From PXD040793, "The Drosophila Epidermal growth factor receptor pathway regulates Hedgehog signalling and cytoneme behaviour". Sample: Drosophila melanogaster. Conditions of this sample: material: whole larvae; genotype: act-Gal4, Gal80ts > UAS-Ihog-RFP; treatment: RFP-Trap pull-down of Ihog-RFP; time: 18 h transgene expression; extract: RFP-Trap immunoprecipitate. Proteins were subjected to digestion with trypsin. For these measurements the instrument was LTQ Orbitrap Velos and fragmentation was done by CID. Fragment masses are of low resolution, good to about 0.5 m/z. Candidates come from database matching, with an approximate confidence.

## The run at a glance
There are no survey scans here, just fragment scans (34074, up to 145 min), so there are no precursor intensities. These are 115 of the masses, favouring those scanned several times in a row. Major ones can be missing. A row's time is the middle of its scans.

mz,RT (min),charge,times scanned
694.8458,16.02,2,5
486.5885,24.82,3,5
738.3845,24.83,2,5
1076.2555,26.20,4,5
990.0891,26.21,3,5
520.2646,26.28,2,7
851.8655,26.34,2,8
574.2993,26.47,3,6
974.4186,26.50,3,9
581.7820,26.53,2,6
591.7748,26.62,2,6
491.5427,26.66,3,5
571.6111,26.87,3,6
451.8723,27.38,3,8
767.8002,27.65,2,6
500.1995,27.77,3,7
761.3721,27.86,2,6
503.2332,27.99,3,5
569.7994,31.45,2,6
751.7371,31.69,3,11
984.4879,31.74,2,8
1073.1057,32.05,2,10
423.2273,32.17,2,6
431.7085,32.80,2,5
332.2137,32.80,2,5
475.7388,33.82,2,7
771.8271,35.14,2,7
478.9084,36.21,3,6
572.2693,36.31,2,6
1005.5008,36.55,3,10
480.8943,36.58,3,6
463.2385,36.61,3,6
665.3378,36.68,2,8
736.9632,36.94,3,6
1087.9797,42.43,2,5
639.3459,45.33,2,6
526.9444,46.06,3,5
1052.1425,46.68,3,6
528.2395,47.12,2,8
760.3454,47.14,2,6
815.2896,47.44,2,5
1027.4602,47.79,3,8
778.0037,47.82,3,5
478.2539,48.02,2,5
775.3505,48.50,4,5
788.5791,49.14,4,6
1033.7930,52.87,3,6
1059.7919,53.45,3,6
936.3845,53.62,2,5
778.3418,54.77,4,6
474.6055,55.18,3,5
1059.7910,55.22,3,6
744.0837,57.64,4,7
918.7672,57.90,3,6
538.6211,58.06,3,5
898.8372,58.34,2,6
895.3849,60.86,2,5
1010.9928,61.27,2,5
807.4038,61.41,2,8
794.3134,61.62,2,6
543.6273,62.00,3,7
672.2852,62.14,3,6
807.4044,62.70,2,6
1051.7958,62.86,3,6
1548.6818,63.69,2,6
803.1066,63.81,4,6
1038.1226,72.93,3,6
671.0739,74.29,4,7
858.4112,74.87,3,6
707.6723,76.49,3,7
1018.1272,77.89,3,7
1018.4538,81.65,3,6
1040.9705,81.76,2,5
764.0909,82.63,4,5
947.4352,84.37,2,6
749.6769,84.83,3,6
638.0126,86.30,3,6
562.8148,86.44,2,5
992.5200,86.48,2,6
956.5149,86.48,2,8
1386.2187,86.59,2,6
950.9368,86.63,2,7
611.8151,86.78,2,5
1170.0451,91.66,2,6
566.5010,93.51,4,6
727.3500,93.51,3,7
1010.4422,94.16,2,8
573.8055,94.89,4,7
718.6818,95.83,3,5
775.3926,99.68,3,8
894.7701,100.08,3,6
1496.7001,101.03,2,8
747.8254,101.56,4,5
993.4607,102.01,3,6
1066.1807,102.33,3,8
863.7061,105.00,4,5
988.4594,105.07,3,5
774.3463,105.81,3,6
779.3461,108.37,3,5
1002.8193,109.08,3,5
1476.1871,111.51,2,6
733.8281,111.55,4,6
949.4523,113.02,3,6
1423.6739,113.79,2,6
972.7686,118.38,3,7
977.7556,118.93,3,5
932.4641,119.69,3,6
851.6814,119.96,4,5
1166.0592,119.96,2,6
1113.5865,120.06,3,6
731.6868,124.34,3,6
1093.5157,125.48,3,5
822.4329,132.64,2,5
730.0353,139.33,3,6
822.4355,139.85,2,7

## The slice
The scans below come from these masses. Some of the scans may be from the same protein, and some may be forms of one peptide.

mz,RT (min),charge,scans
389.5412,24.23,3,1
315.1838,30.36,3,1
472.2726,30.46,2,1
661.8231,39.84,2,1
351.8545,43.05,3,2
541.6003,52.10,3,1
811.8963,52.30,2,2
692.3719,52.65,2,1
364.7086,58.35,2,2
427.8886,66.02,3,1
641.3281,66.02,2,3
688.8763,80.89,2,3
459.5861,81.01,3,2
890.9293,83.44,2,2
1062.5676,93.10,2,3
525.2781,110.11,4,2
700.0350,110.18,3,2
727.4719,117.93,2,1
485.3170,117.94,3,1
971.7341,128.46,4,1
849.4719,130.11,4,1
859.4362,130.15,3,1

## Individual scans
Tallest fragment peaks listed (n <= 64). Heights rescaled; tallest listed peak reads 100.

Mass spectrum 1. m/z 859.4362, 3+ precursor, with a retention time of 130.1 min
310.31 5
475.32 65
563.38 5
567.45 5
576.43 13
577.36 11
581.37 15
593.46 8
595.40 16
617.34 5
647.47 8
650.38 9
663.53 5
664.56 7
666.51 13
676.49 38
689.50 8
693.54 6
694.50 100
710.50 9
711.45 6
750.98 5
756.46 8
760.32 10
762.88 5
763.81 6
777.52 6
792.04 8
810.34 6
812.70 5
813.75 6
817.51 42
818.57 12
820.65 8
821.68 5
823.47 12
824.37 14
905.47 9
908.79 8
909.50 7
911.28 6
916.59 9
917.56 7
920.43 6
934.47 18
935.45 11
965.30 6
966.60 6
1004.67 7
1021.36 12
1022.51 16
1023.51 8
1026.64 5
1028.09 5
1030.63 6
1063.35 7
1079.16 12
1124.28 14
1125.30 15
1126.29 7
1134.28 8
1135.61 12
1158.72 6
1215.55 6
Candidates:
#1 NSQPSEIC(+57.02)FNQLELVGLNIC(+57.02)IK (probable)
Fragment annotation: y5 at 647.47 | b7 at 756.46 | y6 at 760.32 | y7 at 817.51 | y7 M+1 at 818.57 | b16^2 at 908.79 | y15^2 at 911.28 | y8 at 916.59 | y8 M+1 at 917.56 | b18^2 at 1022.51 | b9 at 1063.35 | b19^2 at 1079.16 | y19^2 at 1124.28 | y10 at 1158.72

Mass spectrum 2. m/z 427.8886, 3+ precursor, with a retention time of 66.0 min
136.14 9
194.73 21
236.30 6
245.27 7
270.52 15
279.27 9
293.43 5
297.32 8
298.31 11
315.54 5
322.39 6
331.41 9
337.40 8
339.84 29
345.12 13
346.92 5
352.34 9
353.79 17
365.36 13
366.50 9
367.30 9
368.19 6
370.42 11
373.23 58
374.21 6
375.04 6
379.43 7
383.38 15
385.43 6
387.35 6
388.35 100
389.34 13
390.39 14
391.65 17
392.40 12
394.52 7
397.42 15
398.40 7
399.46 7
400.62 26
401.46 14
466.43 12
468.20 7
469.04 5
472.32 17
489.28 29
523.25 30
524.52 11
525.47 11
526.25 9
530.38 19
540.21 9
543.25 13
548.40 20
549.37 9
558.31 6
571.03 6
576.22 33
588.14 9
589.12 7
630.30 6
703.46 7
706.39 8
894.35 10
Candidates:
#1 WKLDYSTPGSK (confident)
Fragment annotation: imm Y at 136.14 | y4^2 at 194.73 | y5^2 at 245.27 | b5^2 at 353.79 | y7^2 at 370.42 | y4 at 388.35 | y4 M+1 at 389.34 | b6^2 at 397.42 | y5 at 489.28 | b4 at 543.25 | y10^2 at 548.40 | y6-H2O at 558.31 | y6 at 576.22 | b5 at 706.39 | b7 at 894.35

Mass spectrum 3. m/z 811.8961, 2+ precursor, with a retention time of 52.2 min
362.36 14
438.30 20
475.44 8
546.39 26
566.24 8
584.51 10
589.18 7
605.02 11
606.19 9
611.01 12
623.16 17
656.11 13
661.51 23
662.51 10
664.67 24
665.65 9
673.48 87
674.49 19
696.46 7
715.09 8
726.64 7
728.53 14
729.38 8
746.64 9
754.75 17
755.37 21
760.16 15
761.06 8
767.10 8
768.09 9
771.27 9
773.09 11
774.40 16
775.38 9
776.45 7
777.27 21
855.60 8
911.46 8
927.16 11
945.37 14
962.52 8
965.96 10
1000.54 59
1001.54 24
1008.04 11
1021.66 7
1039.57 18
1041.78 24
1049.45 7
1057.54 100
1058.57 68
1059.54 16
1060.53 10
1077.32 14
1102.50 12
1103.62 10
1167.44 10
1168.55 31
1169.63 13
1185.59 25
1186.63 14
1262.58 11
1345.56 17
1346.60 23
Candidates:
#1 NYC(+57.02)QGPEIDAISKK (confident)
Fragment annotation: y4 at 475.44 | y5 at 546.39 | b4 at 566.24 | b5 at 623.16 | y12^2 at 673.48 | y7 at 774.40 | y7 M+1 at 775.38 | b8-NH3 at 945.37 | y9 at 1000.54 | y9 M+1 at 1001.54 | y10-H2O at 1039.57 | a9 at 1049.45 | y10 at 1057.54 | y10 M+1 at 1058.57 | b9 at 1077.32 | y11-NH3 at 1168.55 | y11-NH3 M+1 at 1169.63 | y11 at 1185.59 | y11 M+1 at 1186.63 | y12 at 1345.56

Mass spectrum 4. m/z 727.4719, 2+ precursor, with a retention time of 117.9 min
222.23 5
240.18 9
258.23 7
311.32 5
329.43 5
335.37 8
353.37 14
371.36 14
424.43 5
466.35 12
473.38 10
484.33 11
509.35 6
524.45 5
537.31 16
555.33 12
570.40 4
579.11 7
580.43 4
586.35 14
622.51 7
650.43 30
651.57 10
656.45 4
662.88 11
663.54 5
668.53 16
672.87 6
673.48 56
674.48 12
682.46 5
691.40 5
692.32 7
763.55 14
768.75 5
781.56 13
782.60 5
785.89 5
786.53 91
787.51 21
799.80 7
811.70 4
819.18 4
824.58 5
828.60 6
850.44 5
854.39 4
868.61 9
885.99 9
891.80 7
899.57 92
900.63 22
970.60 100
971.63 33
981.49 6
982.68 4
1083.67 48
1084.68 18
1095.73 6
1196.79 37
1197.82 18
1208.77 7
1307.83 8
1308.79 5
Candidates:
#1 EKLLAILSLNIVK (confident)
Fragment annotation: b2-H2O at 240.18 | b2 at 258.23 | b3-H2O at 353.37 | b3 at 371.36 | b4-H2O at 466.35 | y4 at 473.38 | b4 at 484.33 | b5-H2O at 537.31 | b5 at 555.33 | y5 at 586.35 | b6-H2O at 650.43 | b6-H2O M+1 at 651.57 | y6-NH3 at 656.45 | y12^2 at 662.88 | b6 at 668.53 | y6 at 673.48 | y6 M+1 at 674.48 | b7-H2O at 763.55 | b7 at 781.56 | b7 M+1 at 782.60 | y7 at 786.53 | y7 M+1 at 787.51 | b8-H2O at 850.44 | b8 at 868.61 | y8 at 899.57 | y8 M+1 at 900.63 | y9 at 970.60 | y9 M+1 at 971.63 | y10 at 1083.67 | y10 M+1 at 1084.68 | b10 at 1095.73 | y11 at 1196.79 | y11 M+1 at 1197.82 | b11 at 1208.77

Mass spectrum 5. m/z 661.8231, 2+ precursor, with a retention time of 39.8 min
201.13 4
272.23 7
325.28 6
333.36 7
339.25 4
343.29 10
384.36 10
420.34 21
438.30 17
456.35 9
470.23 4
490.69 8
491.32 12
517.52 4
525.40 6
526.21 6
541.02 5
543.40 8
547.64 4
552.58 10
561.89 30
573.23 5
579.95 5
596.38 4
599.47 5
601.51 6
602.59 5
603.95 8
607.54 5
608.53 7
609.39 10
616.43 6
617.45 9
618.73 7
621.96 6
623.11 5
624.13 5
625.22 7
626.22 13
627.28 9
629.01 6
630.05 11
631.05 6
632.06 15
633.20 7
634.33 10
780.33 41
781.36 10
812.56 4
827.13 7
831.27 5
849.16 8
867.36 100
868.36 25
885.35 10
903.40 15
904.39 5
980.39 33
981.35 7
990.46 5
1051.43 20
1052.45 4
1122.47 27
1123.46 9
Candidates:
#1 TVAALSEC(+57.02)ASTGR (confident)
Fragment annotation: b2 at 201.13 | b3 at 272.23 | b4-H2O at 325.28 | y3 at 333.36 | b4 at 343.29 | y4 at 420.34 | b5-H2O at 438.30 | b5 at 456.35 | y9^2 at 490.69 | y5 at 491.32 | b6-H2O at 525.40 | b6 at 543.40 | y11^2 at 561.89 | y6-NH3 at 634.33 | y7 at 780.33 | y7 M+1 at 781.36 | y8 at 867.36 | y8 M+1 at 868.36 | b9-H2O at 885.35 | b9 at 903.40 | b9 M+1 at 904.39 | y9 at 980.39 | y9 M+1 at 981.35 | b10 at 990.46 | y10 at 1051.43 | y10 M+1 at 1052.45 | y11 at 1122.47 | y11 M+1 at 1123.46

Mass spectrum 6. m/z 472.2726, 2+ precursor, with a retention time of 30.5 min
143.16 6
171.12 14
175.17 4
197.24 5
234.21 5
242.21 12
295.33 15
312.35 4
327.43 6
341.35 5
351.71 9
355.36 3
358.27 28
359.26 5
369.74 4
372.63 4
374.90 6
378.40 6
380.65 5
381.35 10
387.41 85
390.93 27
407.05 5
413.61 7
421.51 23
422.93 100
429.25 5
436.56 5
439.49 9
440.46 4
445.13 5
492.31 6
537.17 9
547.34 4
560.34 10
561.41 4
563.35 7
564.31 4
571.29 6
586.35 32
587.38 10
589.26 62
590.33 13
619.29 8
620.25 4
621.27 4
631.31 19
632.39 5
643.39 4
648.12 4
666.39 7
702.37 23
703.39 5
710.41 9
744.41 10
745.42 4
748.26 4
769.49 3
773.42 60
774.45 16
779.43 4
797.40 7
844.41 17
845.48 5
Candidates:
#1 VAALHAFSK (confident)
Fragment annotation: a2 at 143.16 | b2 at 171.12 | y2 at 234.21 | b3 at 242.21 | y5^2 at 295.33 | y6^2 at 351.71 | b4 at 355.36 | y3 at 381.35 | y7^2 at 387.41 | y8^2 at 422.93 | b5 at 492.31 | b6 at 563.35 | y5-H2O at 571.29 | y5 at 589.26 | y5 M+1 at 590.33 | y6 at 702.37 | y6 M+1 at 703.39 | b7 at 710.41 | y7 at 773.42 | y7 M+1 at 774.45 | b8-H2O at 779.43 | b8 at 797.40 | y8 at 844.41 | y8 M+1 at 845.48

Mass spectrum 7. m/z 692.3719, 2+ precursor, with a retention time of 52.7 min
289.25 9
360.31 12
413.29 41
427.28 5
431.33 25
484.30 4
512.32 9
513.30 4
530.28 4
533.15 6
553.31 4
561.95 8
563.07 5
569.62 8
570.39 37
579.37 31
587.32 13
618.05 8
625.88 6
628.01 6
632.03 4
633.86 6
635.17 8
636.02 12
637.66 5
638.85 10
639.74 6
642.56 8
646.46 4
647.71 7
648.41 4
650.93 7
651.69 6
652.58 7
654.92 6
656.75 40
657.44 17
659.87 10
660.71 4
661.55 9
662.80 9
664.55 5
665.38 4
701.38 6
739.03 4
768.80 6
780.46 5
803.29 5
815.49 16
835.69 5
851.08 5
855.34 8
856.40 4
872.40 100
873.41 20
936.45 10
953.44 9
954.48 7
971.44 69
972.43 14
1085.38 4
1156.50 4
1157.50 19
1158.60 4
Candidates:
#1 LIE(+57.02)VGNNGVAAGGR (probable)
Fragment annotation: y3 at 289.25 | y4 at 360.31 | b3 at 413.29 | y5 at 431.33 | a4 at 484.30 | b4 at 512.32 | y6 at 530.28 | y12-H2O^2 or y7-NH3 at 570.39 | y12^2 at 579.37 | y7 at 587.32 | y13^2 at 636.02 | y8 at 701.38 | b7-NH3 at 780.46 | y9 at 815.49 | y10-NH3 at 855.34 | y10-NH3 M+1 at 856.40 | y10 at 872.40 | y10 M+1 at 873.41 | b9-NH3 at 936.45 | b9 at 953.44 | y11 at 971.44 | y11 M+1 at 972.43 | y12 at 1157.50 | y12 M+1 at 1158.60

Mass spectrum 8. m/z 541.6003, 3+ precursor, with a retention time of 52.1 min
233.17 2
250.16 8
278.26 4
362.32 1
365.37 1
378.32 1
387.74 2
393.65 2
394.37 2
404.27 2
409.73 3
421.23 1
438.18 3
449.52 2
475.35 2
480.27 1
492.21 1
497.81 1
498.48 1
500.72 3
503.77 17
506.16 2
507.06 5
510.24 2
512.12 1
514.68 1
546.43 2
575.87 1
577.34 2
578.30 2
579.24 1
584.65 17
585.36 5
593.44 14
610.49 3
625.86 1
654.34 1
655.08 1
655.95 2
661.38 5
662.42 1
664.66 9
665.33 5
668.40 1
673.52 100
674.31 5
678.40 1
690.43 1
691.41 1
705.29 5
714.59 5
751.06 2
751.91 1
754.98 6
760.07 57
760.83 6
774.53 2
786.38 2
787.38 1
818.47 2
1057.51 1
Candidates:
#1 NYC(+57.02)QGPEIDAISKK (confident)
Fragment annotation: a2 at 250.16 | b2 at 278.26 | b3 at 438.18 | y9^2 at 500.72 | y13^3 at 503.77 | y5 at 546.43 | y11-H2O^2 at 584.65 | y11^2 at 593.44 | y6 at 661.38 | y6 M+1 at 662.42 | y12-H2O^2 at 664.66 | y12^2 at 673.52 | y13^2 at 754.98

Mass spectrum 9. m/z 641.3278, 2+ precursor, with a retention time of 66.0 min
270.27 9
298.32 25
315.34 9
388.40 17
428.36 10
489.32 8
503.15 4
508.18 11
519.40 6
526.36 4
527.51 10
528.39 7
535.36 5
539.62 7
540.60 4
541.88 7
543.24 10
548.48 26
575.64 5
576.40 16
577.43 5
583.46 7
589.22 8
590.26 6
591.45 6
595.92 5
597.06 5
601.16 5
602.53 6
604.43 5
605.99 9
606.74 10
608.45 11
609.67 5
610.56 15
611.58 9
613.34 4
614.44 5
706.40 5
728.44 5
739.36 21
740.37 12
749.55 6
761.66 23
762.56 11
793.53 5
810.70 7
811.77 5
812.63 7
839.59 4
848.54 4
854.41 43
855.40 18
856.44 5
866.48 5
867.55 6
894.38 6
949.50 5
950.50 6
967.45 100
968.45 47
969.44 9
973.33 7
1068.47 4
The same neutral mass as scan 2, at another charge and at about the same time. The peaks in common include scan 2's b4, b5, b7, y4, y5, y6 and y10^2.
Candidates:
#1 WKLDYSTPGSK (confident)
Fragment annotation: b2-NH3 at 298.32 | b2 at 315.34 | y4 at 388.40 | b3 at 428.36 | y5 at 489.32 | b4-NH3 at 526.36 | b4 at 543.24 | y10^2 at 548.48 | y6 at 576.40 | y6 M+1 at 577.43 | b5 at 706.40 | y7 at 739.36 | y7 M+1 at 740.37 | b6 at 793.53 | y8 at 854.41 | y8 M+1 at 855.40 | a7 at 866.48 | b7 at 894.38 | y9-H2O at 949.50 | y9-NH3 at 950.50 | y9 at 967.45 | y9 M+1 at 968.45

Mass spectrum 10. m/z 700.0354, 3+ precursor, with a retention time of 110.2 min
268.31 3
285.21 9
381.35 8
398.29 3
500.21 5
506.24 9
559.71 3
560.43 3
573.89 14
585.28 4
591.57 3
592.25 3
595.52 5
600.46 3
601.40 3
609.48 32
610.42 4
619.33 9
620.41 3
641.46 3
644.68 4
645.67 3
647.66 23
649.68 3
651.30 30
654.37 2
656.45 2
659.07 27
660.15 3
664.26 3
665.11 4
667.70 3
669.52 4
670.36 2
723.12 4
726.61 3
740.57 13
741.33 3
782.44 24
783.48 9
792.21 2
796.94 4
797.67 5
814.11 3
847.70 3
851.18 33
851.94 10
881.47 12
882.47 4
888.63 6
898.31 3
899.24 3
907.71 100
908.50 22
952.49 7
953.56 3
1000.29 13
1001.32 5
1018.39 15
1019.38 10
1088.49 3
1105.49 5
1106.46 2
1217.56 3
Candidates:
#1 FHLSRPFNFAVYLTTER (confident)
Fragment annotation: b2 at 285.21 | b3 at 398.29 | b8^2 at 500.21 | y4 at 506.24 | b9^2 at 573.89 | b10^2 at 609.48 | y5 at 619.33 | y5 M+1 at 620.41 | b5 at 641.46 | y16^3 at 651.30 | b11^2 at 659.07 | b12^2 at 740.57 | y6 at 782.44 | y6 M+1 at 783.48 | b13^2 at 796.94 | y14^2 at 851.18 | y7 at 881.47 | y7 M+1 at 882.47 | y15^2 at 907.71 | y8 at 952.49 | b10 at 1217.56

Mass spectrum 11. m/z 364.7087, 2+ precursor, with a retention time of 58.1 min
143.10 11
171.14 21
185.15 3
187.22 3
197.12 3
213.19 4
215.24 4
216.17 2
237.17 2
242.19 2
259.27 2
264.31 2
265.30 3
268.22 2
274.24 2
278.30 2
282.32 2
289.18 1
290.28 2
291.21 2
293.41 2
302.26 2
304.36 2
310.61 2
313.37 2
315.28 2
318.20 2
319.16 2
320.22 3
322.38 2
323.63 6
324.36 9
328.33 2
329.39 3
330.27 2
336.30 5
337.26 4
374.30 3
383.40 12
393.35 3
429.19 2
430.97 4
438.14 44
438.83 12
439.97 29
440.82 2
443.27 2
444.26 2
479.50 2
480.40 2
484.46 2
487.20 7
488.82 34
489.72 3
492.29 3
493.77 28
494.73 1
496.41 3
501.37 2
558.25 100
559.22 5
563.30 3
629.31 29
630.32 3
Compared with scan 6, this peptide measures about 215.13 Da lighter. The peaks in common include scan 6's b2, b3, b5 and b6. Shifted by that mass: that scan's y5 to 374.30 (y3 here), y6 to 487.20 (y4 here), y7 to 558.25 (y5 here), y8 to 629.31 (y6 here).
Candidates:
#1 VAALHAF (confident)
Fragment annotation: a2 at 143.10 | b2 at 171.14 | b3 at 242.19 | y3 at 374.30 | y4 at 487.20 | b5 at 492.29 | y5 at 558.25 | y5 M+1 at 559.22 | b6 at 563.30 | y6 at 629.31 | y6 M+1 at 630.32

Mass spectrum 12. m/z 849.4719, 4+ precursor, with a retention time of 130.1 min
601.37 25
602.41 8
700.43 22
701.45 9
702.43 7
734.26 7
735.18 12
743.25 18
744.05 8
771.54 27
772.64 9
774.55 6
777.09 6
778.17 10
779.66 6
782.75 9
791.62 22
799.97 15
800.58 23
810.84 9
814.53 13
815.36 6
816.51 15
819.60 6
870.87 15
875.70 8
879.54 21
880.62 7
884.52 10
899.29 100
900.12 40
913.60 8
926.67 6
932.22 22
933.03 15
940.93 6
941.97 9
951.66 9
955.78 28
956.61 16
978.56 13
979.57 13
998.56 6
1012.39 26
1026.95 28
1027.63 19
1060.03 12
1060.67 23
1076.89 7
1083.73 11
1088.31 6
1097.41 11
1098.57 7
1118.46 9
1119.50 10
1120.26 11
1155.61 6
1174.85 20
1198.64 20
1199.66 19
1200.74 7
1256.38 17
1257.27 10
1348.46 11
Candidates:
#1 SVDKETLNQAASQLLPNAPKELYIAVGNLVAK (confident)
Fragment annotation: y6 at 601.37 | y6 M+1 at 602.41 | y7 at 700.43 | y7 M+1 at 701.45 | y8 at 771.54 | y8 M+1 at 772.64 | b15^2 at 799.97 | y9 at 884.52 | y17^2 at 899.29 | b18-H2O^2 or b26^3 at 932.22 | b18^2 at 940.93 | y18^2 at 955.78 | b9-NH3 at 998.56 | y19^2 at 1012.39 | b21^2 at 1118.46 | b22^2 at 1174.85 | b23^2 at 1256.38 | b25^2 at 1348.46

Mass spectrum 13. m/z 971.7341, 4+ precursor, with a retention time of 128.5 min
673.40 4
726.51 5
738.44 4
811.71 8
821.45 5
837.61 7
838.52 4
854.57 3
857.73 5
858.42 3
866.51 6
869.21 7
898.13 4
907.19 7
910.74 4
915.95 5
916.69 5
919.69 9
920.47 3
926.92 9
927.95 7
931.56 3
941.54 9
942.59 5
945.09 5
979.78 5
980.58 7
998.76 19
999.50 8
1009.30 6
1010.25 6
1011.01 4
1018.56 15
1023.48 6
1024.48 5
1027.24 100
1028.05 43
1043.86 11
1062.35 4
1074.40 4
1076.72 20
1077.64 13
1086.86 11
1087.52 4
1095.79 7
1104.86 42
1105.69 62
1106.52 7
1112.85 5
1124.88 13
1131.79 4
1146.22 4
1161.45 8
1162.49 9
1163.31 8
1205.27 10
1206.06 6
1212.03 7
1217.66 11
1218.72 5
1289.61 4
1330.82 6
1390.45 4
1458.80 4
Candidates:
#1 YSFNNEVSYKLESLGVGASTDYQIIYSQHGFLPR at M+1 (probable)
Fragment annotation: y6 at 726.51 | y15^2 at 919.69 | y8 or b8 at 941.54 | y17^2 at 998.76 | y18^2 at 1027.24 | y28^3 at 1043.86 | y19^2 at 1076.72 | y29^3 or y9-H2O at 1086.86 | y9 at 1104.86 | y30^3 at 1124.88 | b21^2 at 1131.79 | y22^2 at 1205.27 | y10 at 1217.66 | y10 M+1 at 1218.72 | y11 at 1330.82 | y12 at 1458.80

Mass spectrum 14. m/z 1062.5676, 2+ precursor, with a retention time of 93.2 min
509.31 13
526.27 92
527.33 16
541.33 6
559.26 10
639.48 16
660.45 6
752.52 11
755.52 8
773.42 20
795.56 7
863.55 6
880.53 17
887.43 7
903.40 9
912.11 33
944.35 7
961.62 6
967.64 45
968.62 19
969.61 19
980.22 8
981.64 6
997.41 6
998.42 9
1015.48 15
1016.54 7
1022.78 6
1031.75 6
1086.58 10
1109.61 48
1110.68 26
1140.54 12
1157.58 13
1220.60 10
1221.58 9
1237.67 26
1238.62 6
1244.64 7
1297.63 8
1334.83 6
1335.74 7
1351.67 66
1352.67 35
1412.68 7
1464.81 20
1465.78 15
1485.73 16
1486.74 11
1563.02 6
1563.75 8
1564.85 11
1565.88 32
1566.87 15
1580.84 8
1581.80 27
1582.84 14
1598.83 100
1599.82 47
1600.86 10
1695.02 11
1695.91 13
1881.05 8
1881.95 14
Candidates:
#1 SVDKETLNQAASQLLPNAPK (confident)
Fragment annotation: y5-NH3 at 509.31 | y5 at 526.27 | y5 M+1 at 527.33 | b5-H2O at 541.33 | b5 at 559.26 | y6 at 639.48 | b6 at 660.45 | y7 at 752.52 | b7-H2O at 755.52 | b7 at 773.42 | y8-NH3 at 863.55 | y8 at 880.53 | b8 at 887.43 | y17^2 at 912.11 | y9 at 967.64 | y9 M+1 at 968.62 | b9-H2O at 997.41 | b9-NH3 at 998.42 | b9 at 1015.48 | b9 M+1 at 1016.54 | b10 at 1086.58 | y11 at 1109.61 | y11 M+1 at 1110.68 | b11-NH3 at 1140.54 | b11 at 1157.58 | y12-NH3 at 1220.60 | y12-NH3 M+1 at 1221.58 | y12 at 1237.67 | y12 M+1 at 1238.62 | b12 at 1244.64 | y13-NH3 at 1334.83 | y13 at 1351.67 | y13 M+1 at 1352.67 | y14 at 1464.81 | y14 M+1 at 1465.78 | b14 at 1485.73 | b14 M+1 at 1486.74 | y15 at 1565.88 | y15 M+1 at 1566.87 | b15-H2O at 1580.84 | b15-NH3 at 1581.80 | b15-NH3 M+1 at 1582.84 | b15 at 1598.83 | b15 M+1 at 1599.82 | y16 at 1695.02 | b16 at 1695.91 | b18 at 1881.05

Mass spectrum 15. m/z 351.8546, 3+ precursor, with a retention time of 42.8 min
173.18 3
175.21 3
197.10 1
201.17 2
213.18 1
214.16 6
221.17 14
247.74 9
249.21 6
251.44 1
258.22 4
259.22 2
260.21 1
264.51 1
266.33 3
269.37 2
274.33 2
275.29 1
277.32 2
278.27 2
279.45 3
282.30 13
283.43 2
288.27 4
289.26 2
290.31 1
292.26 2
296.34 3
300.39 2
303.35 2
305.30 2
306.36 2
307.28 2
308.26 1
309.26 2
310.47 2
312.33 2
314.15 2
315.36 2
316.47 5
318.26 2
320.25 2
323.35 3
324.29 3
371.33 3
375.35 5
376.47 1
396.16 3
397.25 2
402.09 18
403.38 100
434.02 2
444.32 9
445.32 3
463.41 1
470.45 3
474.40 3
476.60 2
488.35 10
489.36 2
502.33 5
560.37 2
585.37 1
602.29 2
Candidates:
#1 TFPVDYRR (probable)
Fragment annotation: y1 at 175.21 | a2 at 221.17 | y3^2 at 247.74 | b2 at 249.21 | y4^2 at 305.30 | y6^2 at 403.38

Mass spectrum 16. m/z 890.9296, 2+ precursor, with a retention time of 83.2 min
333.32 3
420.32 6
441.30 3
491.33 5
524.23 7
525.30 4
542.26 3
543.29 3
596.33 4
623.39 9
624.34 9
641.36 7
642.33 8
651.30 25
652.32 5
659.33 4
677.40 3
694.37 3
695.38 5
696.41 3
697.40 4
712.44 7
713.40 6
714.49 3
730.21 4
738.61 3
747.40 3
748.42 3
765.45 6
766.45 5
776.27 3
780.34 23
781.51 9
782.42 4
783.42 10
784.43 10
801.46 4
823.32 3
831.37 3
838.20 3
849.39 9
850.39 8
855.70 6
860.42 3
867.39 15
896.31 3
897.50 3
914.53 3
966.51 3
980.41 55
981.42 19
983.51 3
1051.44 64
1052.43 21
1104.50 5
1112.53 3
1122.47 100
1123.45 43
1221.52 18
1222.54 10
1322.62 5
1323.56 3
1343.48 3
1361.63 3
Relative to scan 5, the neutral mass is about 458.21 Da heavier. The peaks in common include scan 5's y4, y5, y7, y8, y9, y10 and y11. Moved by the same mass: that scan's b2 to 659.33 (b7 here), b3 to 730.21 (b8 here), b4 to 801.46 (b9 here), b5 to 914.53 (b10 here), b9 to 1361.63 (b14 here).
Candidates:
#1 SLSGNTVAALSEC(+57.02)ASTGR (confident)
Fragment annotation: y4 at 420.32 | b5-H2O at 441.30 | y5 at 491.33 | b6-H2O at 542.26 | b7-H2O at 641.36 | b7-NH3 at 642.33 | y6 at 651.30 | y6 M+1 at 652.32 | b7 at 659.33 | b8-H2O at 712.44 | b8 at 730.21 | y15^2 at 747.40 | y7 at 780.34 | y7 M+1 at 781.51 | b9-H2O at 783.42 | b9 at 801.46 | y8-H2O at 849.39 | y8 at 867.39 | b10-NH3 at 897.50 | b10 at 914.53 | y9 at 980.41 | y9 M+1 at 981.42 | b11-H2O at 983.51 | y10 at 1051.44 | y10 M+1 at 1052.43 | y11-H2O at 1104.50 | b12-H2O at 1112.53 | y11 at 1122.47 | y11 M+1 at 1123.45 | y12 at 1221.52 | y12 M+1 at 1222.54 | y13 at 1322.62 | y13 M+1 at 1323.56 | b14 at 1361.63

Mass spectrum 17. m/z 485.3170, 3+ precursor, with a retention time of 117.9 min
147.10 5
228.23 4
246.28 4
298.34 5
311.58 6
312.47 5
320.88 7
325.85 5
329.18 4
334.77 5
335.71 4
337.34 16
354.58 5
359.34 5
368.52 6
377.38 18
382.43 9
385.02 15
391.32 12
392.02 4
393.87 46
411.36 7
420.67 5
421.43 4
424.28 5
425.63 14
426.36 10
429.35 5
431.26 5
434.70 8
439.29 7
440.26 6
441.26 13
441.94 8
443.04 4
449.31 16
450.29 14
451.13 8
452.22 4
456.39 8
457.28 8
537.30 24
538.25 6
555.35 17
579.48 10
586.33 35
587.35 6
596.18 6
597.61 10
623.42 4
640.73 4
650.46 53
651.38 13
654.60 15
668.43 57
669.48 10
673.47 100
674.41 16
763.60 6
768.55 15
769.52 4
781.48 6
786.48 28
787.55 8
Same neutral mass as scan 4, in a different charge state and at about the same time. The peaks in common include scan 4's b5, b6, b7, y5, y6 and y7.
Candidates:
#1 EKLLAILSLNIVK (confident)
Fragment annotation: y1 at 147.10 | y2 at 246.28 | b6^2 at 334.77 | y6^2 at 337.34 | y3 at 359.34 | b7-H2O^2 at 382.43 | b7^2 at 391.32 | y7^2 at 393.87 | y8-H2O^2 at 441.26 | b5-H2O at 537.30 | b5-H2O M+1 at 538.25 | b5 at 555.35 | y5 at 586.33 | y5 M+1 at 587.35 | b6-H2O at 650.46 | b6-H2O M+1 at 651.38 | b12^2 at 654.60 | b6 at 668.43 | b6 M+1 at 669.48 | y6 at 673.47 | y6 M+1 at 674.41 | b7 at 781.48 | y7 at 786.48 | y7 M+1 at 787.55

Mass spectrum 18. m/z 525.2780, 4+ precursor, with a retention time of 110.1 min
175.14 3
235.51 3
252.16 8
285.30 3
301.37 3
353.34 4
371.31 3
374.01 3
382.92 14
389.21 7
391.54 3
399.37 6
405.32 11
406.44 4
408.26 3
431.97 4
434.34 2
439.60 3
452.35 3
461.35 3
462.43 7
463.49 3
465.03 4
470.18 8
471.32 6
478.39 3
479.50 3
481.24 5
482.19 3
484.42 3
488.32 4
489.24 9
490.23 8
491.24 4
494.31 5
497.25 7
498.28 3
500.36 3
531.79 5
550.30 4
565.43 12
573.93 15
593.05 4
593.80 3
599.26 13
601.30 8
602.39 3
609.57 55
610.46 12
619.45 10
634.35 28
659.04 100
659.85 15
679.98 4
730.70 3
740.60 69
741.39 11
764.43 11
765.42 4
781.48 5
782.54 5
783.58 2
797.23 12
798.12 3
Same neutral mass as scan 10, in a different charge state and at about the same time. The peaks in common include scan 10's b9^2, b10^2, b11^2, b12^2, b13^2 and y5.
Candidates:
#1 FHLSRPFNFAVYLTTER (confident)
Fragment annotation: y1 at 175.14 | b9^3 or y6-H2O^2 at 382.92 | y3 at 405.32 | y3 M+1 at 406.44 | y4-NH3 at 489.24 | y9^2 at 550.30 | b9^2 at 573.93 | y5-H2O at 601.30 | b10^2 at 609.57 | y5 at 619.45 | b11^2 at 659.04 | b12^2 at 740.60 | y6-H2O at 764.43 | b13^2 at 797.23

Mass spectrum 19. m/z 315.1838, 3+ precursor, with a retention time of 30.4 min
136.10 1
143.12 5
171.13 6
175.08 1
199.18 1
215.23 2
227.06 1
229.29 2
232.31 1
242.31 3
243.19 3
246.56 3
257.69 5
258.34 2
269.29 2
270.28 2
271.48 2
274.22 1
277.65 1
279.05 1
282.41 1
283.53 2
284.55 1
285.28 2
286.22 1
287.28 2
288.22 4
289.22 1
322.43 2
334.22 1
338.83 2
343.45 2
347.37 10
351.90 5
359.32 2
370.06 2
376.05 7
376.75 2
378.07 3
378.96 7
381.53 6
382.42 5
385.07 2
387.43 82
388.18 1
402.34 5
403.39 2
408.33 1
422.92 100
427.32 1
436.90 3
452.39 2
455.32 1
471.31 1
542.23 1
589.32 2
The same neutral mass as scan 6, at another charge and at about the same time. Recurring here: scan 6's b2, b3, y3, y5, y6^2, y7^2 and y8^2.
Candidates:
#1 VAALHAFSK (confident)
Fragment annotation: b2 at 171.13 | b3 at 242.31 | y6^2 at 351.90 | y3 at 381.53 | y7^2 at 387.43 | y8^2 at 422.92 | y4 at 452.39 | y5 at 589.32

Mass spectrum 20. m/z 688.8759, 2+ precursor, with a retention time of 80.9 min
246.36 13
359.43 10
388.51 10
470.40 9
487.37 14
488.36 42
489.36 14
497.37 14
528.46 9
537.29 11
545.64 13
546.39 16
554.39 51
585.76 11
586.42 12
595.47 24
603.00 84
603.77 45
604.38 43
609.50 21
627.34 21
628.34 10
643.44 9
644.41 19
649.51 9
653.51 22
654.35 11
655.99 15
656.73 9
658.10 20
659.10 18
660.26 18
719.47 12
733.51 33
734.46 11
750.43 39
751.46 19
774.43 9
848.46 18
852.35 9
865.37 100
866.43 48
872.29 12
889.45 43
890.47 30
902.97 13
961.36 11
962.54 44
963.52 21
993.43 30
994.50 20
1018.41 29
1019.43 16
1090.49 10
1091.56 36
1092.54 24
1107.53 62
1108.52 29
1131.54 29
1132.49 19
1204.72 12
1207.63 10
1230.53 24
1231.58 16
Candidates:
#1 GLVNKDFDEIVK (confident)
Fragment annotation: y2 at 246.36 | y3 at 359.43 | y4 at 488.36 | y4 M+1 at 489.36 | y8^2 at 497.37 | y9^2 at 554.39 | b6 at 627.34 | b6 M+1 at 628.34 | y6 at 750.43 | y6 M+1 at 751.46 | b7 at 774.43 | y7-NH3 at 848.46 | y7 at 865.37 | y7 M+1 at 866.43 | b8-NH3 at 872.29 | b8 at 889.45 | b8 M+1 at 890.47 | y8 at 993.43 | y8 M+1 at 994.50 | b9 at 1018.41 | b9 M+1 at 1019.43 | y9-NH3 at 1090.49 | y9 at 1107.53 | y9 M+1 at 1108.52 | b10 at 1131.54 | b10 M+1 at 1132.49 | b11 at 1230.53 | b11 M+1 at 1231.58

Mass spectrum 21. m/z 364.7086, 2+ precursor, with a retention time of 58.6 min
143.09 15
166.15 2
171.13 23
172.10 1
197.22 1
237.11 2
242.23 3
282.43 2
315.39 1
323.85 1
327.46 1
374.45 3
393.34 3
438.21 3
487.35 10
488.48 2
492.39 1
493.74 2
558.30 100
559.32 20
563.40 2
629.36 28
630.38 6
The same precursor as scan 11 and at about the same time. Shared peaks include that scan's b2, b3, b5, b6, y4, y5 and y6.
Candidates:
#1 VAALHAF (confident)
Fragment annotation: a2 at 143.09 | y1 at 166.15 | b2 at 171.13 | y2 at 237.11 | b3 at 242.23 | y4 at 487.35 | y4 M+1 at 488.48 | b5 at 492.39 | y5 at 558.30 | y5 M+1 at 559.32 | b6 at 563.40 | y6 at 629.36 | y6 M+1 at 630.38

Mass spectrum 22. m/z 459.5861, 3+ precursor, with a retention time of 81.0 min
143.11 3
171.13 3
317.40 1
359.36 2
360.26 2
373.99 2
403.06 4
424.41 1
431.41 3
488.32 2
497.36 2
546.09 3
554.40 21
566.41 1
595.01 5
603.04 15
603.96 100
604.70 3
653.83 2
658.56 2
Candidates:
#1 GLVNKDFDEIVK (confident)
Fragment annotation: a2 at 143.11 | b2 at 171.13 | y10^3 at 403.06 | y9^2 at 554.40 | y10-H2O^2 at 595.01 | y10^2 at 603.96

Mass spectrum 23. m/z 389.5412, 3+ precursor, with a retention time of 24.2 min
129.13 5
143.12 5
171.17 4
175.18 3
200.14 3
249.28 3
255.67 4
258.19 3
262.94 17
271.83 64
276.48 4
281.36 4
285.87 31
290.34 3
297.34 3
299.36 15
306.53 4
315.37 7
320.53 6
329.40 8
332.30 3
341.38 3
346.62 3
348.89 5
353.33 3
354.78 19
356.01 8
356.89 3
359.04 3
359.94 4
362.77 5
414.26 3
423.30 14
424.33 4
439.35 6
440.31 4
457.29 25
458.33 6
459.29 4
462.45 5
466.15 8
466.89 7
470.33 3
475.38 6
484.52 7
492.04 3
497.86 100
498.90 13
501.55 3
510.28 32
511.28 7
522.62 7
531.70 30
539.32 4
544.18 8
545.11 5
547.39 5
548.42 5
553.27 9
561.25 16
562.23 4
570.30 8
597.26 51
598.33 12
Candidates:
#1 AKQELSSFEK (confident)
Fragment annotation: b2 at 200.14 | y2-H2O at 258.19 | b5^2 at 285.87 | y5^2 at 299.36 | b6^2 at 329.40 | y3 at 423.30 | y3 M+1 at 424.33 | b4 at 457.29 | b4 M+1 at 458.33 | y4 at 510.28 | y4 M+1 at 511.28 | b5-NH3 at 553.27 | b5 at 570.30 | y5 at 597.26 | y5 M+1 at 598.33

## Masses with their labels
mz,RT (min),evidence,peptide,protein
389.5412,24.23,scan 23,AKQELSSFEK,apolpp
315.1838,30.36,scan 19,VAALHAFSK,apolpp
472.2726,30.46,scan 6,VAALHAFSK,apolpp
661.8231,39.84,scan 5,TVAALSEC(+57.02)ASTGR,apolpp
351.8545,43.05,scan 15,TFPVDYRR,apolpp
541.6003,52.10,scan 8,NYC(+57.02)QGPEIDAISKK,apolpp
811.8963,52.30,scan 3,NYC(+57.02)QGPEIDAISKK,apolpp
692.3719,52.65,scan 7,LIE(+57.02)VGNNGVAAGGR,apolpp
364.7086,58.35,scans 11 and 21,VAALHAF,apolpp
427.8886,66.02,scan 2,WKLDYSTPGSK,apolpp
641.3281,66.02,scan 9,WKLDYSTPGSK,apolpp
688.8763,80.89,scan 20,GLVNKDFDEIVK,apolpp
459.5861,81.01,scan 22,GLVNKDFDEIVK,apolpp
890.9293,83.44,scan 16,SLSGNTVAALSEC(+57.02)ASTGR,apolpp
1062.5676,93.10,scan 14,SVDKETLNQAASQLLPNAPK,apolpp
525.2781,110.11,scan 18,FHLSRPFNFAVYLTTER,apolpp
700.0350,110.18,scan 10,FHLSRPFNFAVYLTTER,apolpp
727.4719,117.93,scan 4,EKLLAILSLNIVK,apolpp
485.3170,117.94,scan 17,EKLLAILSLNIVK,apolpp
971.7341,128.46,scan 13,YSFNNEVSYKLESLGVGASTDYQIIYSQHGFLPR at M+1,apolpp
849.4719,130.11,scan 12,SVDKETLNQAASQLLPNAPKELYIAVGNLVAK,apolpp
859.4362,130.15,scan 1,NSQPSEIC(+57.02)FNQLELVGLNIC(+57.02)IK,apolpp

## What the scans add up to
- Scans 1, 2, 3, 4, 5, 6, 7, 8, 9, 10, 11, 12, 13, 14, 15, 16, 17, 18, 19, 20, 21, 22 and 23: 16 peptides of Apolipophorins (apolpp, Q9V496). These scans cover residues 384-428, 433-446, 477-494, 500-508, 598-639, 678-703, 770-779, 930-951, 977-993 and 1010-1020 of its 3351 residues.